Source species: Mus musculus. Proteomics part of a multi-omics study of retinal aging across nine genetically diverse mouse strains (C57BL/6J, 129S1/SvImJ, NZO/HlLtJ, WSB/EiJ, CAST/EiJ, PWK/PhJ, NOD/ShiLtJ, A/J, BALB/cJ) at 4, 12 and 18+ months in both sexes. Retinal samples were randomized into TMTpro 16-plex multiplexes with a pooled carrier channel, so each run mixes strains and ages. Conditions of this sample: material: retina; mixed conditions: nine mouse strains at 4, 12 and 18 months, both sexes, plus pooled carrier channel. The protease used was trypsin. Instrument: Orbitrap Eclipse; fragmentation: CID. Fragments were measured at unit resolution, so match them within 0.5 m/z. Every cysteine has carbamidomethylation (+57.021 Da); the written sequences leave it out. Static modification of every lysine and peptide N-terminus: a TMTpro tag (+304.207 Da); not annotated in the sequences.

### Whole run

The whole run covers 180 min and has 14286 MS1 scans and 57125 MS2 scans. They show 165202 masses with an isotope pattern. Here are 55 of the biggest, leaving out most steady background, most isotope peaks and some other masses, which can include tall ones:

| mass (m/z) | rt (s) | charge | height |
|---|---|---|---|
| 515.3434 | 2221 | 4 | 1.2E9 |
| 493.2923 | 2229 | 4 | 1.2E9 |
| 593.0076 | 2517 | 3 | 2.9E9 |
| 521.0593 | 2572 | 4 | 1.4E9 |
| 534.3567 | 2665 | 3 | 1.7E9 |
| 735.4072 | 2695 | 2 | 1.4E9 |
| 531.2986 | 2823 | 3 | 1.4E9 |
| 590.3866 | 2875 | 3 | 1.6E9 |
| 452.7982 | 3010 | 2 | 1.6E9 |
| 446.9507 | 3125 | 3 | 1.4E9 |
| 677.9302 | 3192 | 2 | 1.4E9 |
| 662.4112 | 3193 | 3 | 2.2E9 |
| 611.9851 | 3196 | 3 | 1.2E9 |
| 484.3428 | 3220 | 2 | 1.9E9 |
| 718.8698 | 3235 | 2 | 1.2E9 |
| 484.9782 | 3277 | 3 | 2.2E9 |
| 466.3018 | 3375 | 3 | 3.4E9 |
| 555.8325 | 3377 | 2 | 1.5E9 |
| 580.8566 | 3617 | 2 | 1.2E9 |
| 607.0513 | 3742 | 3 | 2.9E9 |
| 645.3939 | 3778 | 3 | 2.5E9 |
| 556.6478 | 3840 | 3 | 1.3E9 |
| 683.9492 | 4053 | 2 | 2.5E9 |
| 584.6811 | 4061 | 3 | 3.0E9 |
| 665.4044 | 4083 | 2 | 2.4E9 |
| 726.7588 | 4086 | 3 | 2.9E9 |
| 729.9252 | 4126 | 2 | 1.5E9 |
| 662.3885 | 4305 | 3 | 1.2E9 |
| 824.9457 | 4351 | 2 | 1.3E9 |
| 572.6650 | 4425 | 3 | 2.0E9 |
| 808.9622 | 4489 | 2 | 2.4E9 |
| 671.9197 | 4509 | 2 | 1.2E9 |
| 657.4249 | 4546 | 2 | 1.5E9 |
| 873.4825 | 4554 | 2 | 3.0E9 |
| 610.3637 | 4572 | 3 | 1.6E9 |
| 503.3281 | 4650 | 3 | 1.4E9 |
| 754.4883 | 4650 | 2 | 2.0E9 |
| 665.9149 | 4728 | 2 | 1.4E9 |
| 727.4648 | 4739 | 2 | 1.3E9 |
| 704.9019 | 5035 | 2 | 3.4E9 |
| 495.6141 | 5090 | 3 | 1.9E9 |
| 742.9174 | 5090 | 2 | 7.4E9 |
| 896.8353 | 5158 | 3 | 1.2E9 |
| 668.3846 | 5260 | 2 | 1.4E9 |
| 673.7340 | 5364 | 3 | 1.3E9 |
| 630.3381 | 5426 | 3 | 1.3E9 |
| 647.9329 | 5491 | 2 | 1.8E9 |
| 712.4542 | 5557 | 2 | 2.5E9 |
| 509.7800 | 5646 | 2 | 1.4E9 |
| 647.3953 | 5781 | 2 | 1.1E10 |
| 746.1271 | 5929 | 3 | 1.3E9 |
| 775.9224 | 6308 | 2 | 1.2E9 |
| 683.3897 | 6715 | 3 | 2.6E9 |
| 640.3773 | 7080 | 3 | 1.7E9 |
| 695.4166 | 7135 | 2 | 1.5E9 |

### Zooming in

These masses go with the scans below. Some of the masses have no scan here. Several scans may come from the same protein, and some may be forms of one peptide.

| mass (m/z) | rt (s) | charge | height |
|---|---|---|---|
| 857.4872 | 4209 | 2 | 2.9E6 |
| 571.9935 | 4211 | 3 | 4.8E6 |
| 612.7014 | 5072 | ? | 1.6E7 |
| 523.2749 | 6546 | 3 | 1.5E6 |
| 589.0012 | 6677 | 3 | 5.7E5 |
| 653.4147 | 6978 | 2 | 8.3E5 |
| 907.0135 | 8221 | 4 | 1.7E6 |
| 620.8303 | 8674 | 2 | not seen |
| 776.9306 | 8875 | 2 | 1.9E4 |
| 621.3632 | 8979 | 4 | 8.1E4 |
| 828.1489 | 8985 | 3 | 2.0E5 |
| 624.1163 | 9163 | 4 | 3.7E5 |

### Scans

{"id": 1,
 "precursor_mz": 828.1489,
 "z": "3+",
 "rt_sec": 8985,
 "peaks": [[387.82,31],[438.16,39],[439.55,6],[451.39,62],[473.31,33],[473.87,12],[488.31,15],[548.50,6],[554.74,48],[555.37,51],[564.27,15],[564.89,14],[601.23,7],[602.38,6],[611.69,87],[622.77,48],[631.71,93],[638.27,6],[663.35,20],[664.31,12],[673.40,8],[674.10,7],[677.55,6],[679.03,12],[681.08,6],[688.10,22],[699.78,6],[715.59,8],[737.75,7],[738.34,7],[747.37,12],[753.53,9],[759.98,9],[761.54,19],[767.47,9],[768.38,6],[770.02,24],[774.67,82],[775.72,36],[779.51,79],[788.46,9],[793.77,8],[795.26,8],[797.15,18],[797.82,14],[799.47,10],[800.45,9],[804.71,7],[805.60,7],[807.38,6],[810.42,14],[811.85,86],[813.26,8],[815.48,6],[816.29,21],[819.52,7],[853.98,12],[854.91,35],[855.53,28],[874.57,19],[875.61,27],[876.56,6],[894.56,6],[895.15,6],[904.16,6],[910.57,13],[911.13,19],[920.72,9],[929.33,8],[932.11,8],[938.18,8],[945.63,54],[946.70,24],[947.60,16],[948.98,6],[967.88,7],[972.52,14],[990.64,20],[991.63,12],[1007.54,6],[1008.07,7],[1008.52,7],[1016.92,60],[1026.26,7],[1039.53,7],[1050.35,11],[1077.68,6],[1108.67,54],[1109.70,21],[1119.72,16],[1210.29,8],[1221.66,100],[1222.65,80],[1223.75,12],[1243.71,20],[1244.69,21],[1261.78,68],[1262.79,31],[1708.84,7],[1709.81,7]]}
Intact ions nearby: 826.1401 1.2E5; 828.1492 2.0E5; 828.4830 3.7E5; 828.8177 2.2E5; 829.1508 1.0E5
Peak assignments:
451.39,y1 +K
677.55,y3 +LL
774.67,y4 +P
387.82,y4 2+
875.61,y5 +T
990.64,y6 +D
1077.68,y7 +S
1261.78,y9 +PS
631.71,y9 2+
688.10,y10 2+ +L
761.54,b4
874.57,b5 +L
945.63,b6 +A
473.31,b6 2+
1108.67,b7 +Y
1221.66,b8 +L
611.69,b8 2+
747.37,b11 2+ +PSS
1708.84,b13 +DT
854.91,b13 2+
1016.92,b16 2+ +PLL
679.03,y10-H2O 2+
894.56,b14-H2O 2+
775.72,y4 13C
876.56,y5 13C
946.70,b6 13C
991.63,y6 13C
1109.70,b7 13C
1222.65,b8 13C
1262.79,y9 13C
1709.81,b13 13C
Possible peptides:
#1 LDDLLAYLPSSDTPLLK | very strong
Source protein: Conserved oligomeric Golgi complex subunit 1 (Cog1, Q9Z160)

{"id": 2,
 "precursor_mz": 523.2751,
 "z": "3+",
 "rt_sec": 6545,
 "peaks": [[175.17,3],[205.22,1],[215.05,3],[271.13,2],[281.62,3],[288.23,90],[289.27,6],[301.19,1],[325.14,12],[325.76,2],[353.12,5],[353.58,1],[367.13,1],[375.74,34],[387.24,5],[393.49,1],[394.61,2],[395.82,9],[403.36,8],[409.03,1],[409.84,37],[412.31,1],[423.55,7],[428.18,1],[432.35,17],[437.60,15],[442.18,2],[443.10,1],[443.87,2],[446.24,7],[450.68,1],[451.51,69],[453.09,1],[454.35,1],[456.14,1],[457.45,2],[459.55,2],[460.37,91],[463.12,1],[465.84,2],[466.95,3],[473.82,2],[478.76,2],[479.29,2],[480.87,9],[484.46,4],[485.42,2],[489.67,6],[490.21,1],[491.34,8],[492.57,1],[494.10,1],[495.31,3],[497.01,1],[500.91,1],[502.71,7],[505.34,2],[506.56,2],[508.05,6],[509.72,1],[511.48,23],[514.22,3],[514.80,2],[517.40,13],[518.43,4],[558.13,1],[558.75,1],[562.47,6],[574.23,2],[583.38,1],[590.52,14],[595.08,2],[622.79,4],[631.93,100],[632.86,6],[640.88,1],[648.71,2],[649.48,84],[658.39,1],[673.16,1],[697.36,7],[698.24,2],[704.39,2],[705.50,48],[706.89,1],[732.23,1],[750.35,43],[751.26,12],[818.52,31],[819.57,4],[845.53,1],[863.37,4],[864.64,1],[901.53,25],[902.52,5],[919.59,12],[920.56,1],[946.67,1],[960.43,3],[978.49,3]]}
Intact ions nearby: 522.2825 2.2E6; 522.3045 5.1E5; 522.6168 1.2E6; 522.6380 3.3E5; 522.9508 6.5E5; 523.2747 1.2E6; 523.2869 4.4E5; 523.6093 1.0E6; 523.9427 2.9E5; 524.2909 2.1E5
Peak assignments:
175.17,y1 +R
288.23,y2 +I
403.36,y3 +D
649.48,y5 +MD
325.14,y5 2+
750.35,y6 +T
375.74,y6 2+
432.35,y7 2+ +L
978.49,y8 +D
491.34,b1 +W
590.52,b2 +V
705.50,b3 +D
818.52,b4 +L
409.84,b4 2+
919.59,b5 +T
460.37,b5 2+
480.87,y8-H2O 2+
901.53,b5-H2O
451.51,b5-H2O 2+
631.93,b8-H2O 2+
562.47,a2
751.26,y6 13C
819.57,b4 13C
902.52,b5-H2O 13C
920.56,b5 13C
Possible peptides:
#1 WVDLTMDDIR | very strong
Source protein: Phosphatidylinositol transfer protein alpha isoform (Pitpna, P53810)

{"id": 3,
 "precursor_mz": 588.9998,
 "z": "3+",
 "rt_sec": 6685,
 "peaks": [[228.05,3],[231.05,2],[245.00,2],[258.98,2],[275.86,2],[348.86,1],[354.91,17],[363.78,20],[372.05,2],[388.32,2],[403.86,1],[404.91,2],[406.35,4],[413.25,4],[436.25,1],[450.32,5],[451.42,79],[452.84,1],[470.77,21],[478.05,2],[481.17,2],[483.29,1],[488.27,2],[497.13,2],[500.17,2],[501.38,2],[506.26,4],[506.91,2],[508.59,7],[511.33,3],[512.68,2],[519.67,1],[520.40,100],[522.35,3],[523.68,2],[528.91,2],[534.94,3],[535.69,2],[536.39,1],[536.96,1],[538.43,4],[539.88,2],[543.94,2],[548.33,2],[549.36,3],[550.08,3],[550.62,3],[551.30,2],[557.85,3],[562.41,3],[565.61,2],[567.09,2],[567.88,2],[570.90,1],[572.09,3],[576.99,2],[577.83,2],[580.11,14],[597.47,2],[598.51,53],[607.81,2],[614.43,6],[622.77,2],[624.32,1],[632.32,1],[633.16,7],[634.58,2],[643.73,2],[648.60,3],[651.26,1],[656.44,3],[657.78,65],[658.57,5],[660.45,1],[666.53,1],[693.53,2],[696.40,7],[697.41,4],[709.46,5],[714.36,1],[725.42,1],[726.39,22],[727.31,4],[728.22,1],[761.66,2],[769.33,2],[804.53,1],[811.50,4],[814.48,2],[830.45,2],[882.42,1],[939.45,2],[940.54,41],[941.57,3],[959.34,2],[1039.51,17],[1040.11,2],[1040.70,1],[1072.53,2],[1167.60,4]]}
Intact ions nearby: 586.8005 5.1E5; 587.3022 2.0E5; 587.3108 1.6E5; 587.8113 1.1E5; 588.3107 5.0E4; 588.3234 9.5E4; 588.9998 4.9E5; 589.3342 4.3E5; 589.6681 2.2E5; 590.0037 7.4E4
Peak assignments:
451.42,y1 +K
598.51,y2 +F
726.39,y3 +Q
363.78,y3 2+
413.25,y4 2+ +V
549.36,b2 +ML
696.40,b3 +F
811.50,b4 +D
406.35,b4 2+
940.54,b5 +E
470.77,b5 2+
1039.51,b6 +V
520.40,b6 2+
1167.60,b7 +Q
657.78,b8 2+ +F
709.46,y3-NH3
354.91,y3-H2O 2+
511.33,b6-H2O 2+
697.41,b3 13C
727.31,y3 13C
941.57,b5 13C
Possible peptides:
#1 MLFDEVQFK | very strong
Source protein: Nesprin-1 (Syne1, Q6ZWR6)

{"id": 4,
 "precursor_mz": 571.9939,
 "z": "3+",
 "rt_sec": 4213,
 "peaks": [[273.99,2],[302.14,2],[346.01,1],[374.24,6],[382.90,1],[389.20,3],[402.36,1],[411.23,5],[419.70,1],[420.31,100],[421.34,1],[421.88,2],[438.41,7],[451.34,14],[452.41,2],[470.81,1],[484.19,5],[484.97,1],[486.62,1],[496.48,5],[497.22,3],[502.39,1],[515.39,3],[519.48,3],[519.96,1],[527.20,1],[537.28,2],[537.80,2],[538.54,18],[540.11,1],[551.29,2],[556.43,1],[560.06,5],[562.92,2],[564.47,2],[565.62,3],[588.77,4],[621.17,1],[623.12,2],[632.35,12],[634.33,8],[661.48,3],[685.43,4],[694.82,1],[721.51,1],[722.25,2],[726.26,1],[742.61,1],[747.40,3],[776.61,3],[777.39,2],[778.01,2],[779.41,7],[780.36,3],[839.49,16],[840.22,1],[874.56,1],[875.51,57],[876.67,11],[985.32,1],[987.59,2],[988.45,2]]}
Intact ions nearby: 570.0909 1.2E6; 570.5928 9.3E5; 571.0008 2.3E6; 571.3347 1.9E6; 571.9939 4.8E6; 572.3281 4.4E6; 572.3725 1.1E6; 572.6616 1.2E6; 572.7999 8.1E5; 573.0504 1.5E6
Peak assignments:
451.34,y1 +K
538.54,y2 +S
685.43,y3 +F
839.49,y5 +PG
420.31,y5 2+
484.19,y6 2+ +Q
634.33,b3 +AEE
747.40,b4 +L
875.51,b5 +Q
438.41,b5 2+
515.39,b7 2+ +PG
632.35,b9 2+ +FS
452.41,y1 13C
876.67,b5 13C
Possible peptides:
#1 AEELQPGFSK | very strong
Source protein: Regulator of microtubule dynamics protein 3 (Rmdn3, Q3UJU9)

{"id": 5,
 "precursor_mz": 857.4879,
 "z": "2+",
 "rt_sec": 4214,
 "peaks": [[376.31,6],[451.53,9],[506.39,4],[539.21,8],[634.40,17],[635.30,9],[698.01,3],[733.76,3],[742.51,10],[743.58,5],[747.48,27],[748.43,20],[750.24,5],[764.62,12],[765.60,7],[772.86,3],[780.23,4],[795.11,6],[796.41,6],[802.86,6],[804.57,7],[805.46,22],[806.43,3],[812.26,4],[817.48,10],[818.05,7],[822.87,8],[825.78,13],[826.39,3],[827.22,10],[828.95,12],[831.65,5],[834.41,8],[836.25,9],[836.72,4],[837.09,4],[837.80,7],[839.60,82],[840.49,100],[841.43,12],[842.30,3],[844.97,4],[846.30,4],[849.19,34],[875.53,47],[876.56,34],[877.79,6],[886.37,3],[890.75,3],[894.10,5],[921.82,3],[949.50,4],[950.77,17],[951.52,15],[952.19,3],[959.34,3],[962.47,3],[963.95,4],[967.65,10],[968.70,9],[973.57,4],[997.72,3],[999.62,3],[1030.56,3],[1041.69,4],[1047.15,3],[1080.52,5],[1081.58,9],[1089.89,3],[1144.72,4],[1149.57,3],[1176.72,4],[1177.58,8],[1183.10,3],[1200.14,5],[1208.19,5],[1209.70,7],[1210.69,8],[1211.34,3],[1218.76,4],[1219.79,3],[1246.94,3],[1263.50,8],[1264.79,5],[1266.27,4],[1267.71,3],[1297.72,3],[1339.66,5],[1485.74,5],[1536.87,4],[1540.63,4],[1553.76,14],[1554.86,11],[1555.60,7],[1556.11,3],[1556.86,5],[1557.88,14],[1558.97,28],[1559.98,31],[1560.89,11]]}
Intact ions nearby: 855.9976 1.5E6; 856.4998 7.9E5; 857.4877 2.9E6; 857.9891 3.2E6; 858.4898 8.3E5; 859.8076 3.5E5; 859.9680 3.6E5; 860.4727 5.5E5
The same neutral mass as scan 4, in a different charge state and at about the same time. Shared peaks include scan 4's b3, b4, b5, y1 and y5.
Peak assignments:
451.53,y1 +K
742.51,y4 +GFS
839.60,y5 +P
967.65,y6 +Q
1209.70,y8 +EL
376.31,b1 +A
634.40,b3 +EE
747.48,b4 +L
875.53,b5 +Q
1176.72,b8 +PGF
635.30,b3 13C
743.58,y4 13C
876.56,b5 13C
Possible peptides:
#1 AEELQPGFSK | very strong
Source protein: Regulator of microtubule dynamics protein 3 (Rmdn3, Q3UJU9)

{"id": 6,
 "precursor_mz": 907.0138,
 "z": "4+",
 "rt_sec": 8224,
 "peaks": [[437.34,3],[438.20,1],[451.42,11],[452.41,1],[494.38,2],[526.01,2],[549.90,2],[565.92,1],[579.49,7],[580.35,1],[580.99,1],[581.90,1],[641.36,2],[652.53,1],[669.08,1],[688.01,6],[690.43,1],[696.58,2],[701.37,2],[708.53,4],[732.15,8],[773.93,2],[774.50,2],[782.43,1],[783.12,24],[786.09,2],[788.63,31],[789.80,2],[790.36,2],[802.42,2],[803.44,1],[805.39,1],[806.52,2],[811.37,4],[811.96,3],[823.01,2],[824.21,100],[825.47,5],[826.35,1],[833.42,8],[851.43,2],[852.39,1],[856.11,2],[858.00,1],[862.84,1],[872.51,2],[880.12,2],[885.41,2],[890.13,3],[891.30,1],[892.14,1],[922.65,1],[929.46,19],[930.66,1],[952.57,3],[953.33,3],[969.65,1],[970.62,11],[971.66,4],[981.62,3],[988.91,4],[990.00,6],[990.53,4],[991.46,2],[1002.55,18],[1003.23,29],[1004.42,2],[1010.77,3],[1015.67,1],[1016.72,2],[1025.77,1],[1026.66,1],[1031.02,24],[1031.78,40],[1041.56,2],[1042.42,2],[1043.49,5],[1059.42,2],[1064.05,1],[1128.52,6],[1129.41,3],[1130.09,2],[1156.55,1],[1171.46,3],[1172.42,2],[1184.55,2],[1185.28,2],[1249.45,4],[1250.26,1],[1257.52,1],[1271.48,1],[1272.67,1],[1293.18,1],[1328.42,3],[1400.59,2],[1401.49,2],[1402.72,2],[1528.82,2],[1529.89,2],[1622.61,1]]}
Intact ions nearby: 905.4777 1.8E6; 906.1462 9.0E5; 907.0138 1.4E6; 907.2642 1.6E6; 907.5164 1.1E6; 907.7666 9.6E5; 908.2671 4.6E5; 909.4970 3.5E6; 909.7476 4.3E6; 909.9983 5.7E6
Peak assignments:
451.42,y1 +K
579.49,y2 +Q
708.53,y3 +E
970.62,y5 +FD
783.12,y11 2+
696.58,b7 2+
732.15,b8 2+ +A
788.63,b9 2+ +L
824.21,b10 2+ +A
929.46,b12 2+ +PL
1002.55,b13 2+ +F
1031.02,b14 2+ +G
1249.45,b18 2+
1328.42,b20 2+ +SA
952.57,y5-H2O
452.41,y1 13C
580.35,y2 13C
971.66,y5 13C
Possible peptides:
#1 KPLDDTLALAPLFGPPLESAFDEQK | very strong
Source protein: SH3-containing GRB2-like protein 3-interacting protein 1 (Sgip1, Q8VD37)

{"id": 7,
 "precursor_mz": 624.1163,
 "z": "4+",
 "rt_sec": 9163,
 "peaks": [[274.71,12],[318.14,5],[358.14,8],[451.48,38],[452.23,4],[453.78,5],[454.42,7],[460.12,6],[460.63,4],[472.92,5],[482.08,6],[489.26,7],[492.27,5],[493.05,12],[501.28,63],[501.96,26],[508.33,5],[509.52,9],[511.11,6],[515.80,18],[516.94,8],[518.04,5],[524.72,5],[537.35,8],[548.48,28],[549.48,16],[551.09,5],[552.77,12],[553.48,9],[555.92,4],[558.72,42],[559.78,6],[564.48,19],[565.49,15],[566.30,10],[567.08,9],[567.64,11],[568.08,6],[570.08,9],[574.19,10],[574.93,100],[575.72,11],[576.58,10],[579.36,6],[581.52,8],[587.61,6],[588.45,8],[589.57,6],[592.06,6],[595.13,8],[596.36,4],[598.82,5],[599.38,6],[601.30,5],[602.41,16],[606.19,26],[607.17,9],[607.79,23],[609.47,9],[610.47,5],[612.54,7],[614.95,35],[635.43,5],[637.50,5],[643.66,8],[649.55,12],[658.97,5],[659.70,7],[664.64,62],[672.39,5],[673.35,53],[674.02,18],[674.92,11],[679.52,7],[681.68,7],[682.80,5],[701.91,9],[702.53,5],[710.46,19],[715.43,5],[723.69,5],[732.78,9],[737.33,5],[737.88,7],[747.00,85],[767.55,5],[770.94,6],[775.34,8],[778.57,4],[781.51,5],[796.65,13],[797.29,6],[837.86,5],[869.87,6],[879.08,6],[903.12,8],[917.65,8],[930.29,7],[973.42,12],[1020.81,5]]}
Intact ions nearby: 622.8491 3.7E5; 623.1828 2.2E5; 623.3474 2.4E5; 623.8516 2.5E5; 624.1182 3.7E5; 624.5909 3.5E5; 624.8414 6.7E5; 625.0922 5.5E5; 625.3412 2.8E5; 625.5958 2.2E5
Peak assignments:
451.48,y1 +K
548.48,y2 +P
635.43,y3 +S
501.28,y7 2+
574.93,y8 2+ +F
732.78,y11 2+ +DSI
602.41,b3 +LPS
715.43,b4 +I
917.65,b6 +SD
673.35,b10 2+
747.00,b11 2+ +F
664.64,b10-H2O 2+
Possible peptides:
#1 LPSISDLDSIFGPVLSPK | very strong
Source protein: SH3-containing GRB2-like protein 3-interacting protein 1 (Sgip1, Q8VD37)

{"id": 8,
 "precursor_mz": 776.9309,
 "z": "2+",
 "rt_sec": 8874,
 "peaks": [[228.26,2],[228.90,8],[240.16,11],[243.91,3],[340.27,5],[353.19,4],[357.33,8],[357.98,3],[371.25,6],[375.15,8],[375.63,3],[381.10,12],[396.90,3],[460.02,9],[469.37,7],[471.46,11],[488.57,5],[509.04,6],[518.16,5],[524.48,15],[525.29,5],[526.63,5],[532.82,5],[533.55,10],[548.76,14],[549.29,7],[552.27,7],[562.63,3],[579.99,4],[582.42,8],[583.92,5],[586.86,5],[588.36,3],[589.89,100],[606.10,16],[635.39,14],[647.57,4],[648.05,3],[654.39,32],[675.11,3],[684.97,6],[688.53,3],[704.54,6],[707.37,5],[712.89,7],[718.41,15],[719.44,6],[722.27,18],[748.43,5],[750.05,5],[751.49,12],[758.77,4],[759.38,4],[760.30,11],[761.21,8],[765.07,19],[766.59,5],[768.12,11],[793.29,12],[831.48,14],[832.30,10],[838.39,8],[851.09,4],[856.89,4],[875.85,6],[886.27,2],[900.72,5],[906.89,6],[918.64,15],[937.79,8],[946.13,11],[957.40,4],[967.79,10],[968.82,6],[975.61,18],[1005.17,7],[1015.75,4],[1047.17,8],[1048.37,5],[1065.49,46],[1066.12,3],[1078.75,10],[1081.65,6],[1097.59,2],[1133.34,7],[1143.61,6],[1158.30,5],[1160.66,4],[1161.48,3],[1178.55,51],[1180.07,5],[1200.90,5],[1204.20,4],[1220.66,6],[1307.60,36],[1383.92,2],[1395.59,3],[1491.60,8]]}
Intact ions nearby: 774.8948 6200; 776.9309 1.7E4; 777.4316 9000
Peak assignments:
375.15,y3 +EQV
635.39,y5 +FI
722.27,y6 +S
793.29,y7 +A
760.30,b4
831.48,b5 +A
918.64,b6 +S
1065.49,b7 +F
1178.55,b8 +I
1307.60,b9 +E
357.98,y3-NH3
1160.66,b8-H2O
768.12,precursor-H2O 2+
Possible peptides:
#1 DINLASFIEQV | very strong
Source protein: Pterin-4-alpha-carbinolamine dehydratase (Pcbd1, P61458)

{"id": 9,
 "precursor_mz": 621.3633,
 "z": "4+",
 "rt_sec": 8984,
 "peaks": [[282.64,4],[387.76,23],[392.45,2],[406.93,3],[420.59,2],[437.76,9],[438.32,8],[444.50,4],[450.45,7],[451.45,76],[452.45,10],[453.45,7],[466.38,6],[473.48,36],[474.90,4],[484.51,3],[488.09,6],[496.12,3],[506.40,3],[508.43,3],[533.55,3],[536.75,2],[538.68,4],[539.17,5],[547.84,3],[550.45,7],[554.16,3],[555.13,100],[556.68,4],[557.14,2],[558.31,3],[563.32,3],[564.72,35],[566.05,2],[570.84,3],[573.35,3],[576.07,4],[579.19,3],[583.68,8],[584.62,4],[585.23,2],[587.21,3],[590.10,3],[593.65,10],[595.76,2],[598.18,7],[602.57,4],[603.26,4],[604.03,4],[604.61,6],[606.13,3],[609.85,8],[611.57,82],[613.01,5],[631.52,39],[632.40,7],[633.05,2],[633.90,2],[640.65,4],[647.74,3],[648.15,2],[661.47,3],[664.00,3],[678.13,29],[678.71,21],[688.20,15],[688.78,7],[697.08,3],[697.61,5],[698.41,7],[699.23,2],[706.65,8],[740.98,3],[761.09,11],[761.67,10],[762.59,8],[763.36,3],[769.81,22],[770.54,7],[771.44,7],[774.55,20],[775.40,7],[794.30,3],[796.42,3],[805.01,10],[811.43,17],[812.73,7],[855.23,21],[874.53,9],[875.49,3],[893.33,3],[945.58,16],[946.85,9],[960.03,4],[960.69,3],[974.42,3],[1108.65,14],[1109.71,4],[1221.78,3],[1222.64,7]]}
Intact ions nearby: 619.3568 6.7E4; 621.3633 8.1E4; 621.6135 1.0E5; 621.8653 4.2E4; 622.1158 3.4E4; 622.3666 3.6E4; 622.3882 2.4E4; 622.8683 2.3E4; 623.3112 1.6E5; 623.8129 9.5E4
Same neutral mass as scan 1, at another charge and at about the same time. Recurring here: that scan's b8, b8 2+, b13 2+, y1, y4, y4 2+, y9 2+ and y10 2+.
Peak assignments:
451.45,y1 +K
564.72,y2 +L
774.55,y4 +PL
387.76,y4 2+
631.52,y9 2+
688.20,y10 2+ +L
769.81,y11 2+ +Y
874.53,b5
945.58,b6 +A
473.48,b6 2+
1108.65,b7 +Y
555.13,b7 2+
1221.78,b8 +L
611.57,b8 2+
855.23,b13 2+
452.45,y1 13C
775.40,y4 13C
1109.71,b7 13C
Possible peptides:
#1 LDDLLAYLPSSDTPLLK | very strong
Source protein: Conserved oligomeric Golgi complex subunit 1 (Cog1, Q9Z160)

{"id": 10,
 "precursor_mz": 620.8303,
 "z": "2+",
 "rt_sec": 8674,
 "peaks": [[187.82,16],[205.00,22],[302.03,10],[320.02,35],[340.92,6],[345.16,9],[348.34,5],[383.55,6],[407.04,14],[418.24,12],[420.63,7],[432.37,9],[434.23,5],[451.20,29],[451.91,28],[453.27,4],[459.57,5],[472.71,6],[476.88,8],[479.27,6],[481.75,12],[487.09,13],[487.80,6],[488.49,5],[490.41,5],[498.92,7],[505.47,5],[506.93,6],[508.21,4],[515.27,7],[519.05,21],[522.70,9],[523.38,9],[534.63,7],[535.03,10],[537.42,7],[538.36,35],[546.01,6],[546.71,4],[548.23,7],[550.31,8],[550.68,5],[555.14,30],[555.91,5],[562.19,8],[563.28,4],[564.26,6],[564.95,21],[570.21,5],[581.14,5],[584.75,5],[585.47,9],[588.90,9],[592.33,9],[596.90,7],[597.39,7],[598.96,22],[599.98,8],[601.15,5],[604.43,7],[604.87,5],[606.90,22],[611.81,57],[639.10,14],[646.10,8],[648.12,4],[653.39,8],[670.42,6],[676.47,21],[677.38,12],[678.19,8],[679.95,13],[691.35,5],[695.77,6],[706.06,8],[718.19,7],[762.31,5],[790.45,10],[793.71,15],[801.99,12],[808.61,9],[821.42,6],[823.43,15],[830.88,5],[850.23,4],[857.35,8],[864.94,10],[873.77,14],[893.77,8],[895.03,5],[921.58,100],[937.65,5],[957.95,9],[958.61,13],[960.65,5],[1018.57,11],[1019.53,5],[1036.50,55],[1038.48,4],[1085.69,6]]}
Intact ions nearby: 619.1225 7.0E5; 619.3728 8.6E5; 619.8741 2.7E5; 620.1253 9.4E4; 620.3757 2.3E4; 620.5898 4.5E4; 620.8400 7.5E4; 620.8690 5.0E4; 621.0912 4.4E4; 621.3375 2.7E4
Peak assignments:
205.00,y1 +W
320.02,y2 +D
676.47,y5 +DLQ
823.43,y6 +F
418.24,b1 +I
921.58,b5
1036.50,b6 +D
302.03,y2-H2O
1018.57,b6-H2O
537.42,a2
611.81,precursor-H2O 2+
677.38,y5 13C
Possible peptides:
#1 IFDLQDW | strong
Source protein: Succinate--CoA ligase [ADP-forming] subunit beta, mitochondrial (Sucla2, Q9Z2I9)

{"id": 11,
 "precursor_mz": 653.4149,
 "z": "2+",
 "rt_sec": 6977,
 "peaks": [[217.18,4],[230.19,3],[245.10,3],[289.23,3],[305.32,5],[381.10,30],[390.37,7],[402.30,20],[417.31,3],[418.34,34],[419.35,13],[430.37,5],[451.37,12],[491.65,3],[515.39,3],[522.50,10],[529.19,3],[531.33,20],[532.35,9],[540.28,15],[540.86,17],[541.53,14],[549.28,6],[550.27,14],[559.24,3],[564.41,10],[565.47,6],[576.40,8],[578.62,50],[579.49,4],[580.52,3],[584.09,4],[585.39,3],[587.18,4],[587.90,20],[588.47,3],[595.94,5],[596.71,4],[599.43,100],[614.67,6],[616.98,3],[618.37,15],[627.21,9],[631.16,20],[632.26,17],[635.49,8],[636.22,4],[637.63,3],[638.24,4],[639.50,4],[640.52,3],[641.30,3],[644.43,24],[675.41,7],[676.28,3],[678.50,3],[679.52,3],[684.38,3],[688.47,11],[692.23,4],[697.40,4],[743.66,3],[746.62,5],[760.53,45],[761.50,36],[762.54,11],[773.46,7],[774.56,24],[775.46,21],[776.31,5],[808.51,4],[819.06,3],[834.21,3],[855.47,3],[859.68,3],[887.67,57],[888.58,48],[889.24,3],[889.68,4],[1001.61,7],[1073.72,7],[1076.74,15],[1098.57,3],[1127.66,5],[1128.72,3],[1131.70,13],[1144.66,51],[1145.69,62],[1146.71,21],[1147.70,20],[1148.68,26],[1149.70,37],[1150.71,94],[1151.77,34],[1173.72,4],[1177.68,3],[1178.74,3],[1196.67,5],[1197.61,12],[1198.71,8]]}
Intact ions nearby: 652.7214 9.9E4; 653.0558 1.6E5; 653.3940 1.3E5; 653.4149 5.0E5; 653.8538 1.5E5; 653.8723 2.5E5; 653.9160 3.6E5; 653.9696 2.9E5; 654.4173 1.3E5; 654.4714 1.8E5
Peak assignments:
532.35,y4
688.47,y6 +GV
775.46,y7 +S
888.58,y8 +L
418.34,b1 +L
531.33,b2 +L
618.37,b3 +S
675.41,b4 +G
774.56,b5 +V
887.67,b6 +L
1131.70,b8 +PF
402.30,y3-NH3
515.39,y4-NH3
390.37,a1
644.43,precursor-H2O 2+
676.28,b4 13C
776.31,y7 13C
Possible peptides:
#1 LLSGVLPFR | very strong
Source protein: Nesprin-1 (Syne1, Q6ZWR6)

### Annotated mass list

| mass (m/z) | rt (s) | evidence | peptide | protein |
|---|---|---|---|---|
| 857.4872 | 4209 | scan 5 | AEELQPGFSK | Rmdn3 |
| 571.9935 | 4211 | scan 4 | AEELQPGFSK | Rmdn3 |
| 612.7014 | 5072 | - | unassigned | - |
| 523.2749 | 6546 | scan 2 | WVDLTMDDIR | Pitpna |
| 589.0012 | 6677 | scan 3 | MLFDEVQFK | Syne1 |
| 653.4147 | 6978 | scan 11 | LLSGVLPFR | Syne1 |
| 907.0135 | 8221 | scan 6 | KPLDDTLALAPLFGPPLESAFDEQK | Sgip1 |
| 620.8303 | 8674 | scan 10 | IFDLQDW | Sucla2 |
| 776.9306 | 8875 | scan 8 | DINLASFIEQV | Pcbd1 |
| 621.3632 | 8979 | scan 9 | LDDLLAYLPSSDTPLLK | Cog1 |
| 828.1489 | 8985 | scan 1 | LDDLLAYLPSSDTPLLK | Cog1 |
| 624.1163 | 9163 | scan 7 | LPSISDLDSIFGPVLSPK | Sgip1 |

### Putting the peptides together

- Scans 3 and 11: 2 peptides of Nesprin-1 (Syne1, Q6ZWR6). These scans cover residues 6335-6343 and 7605-7613 of its 8799 residues.
- Scans 6 and 7: 2 peptides of SH3-containing GRB2-like protein 3-interacting protein 1 (Sgip1, Q8VD37). These scans cover residues 189-213 and 285-302 of its 806 residues.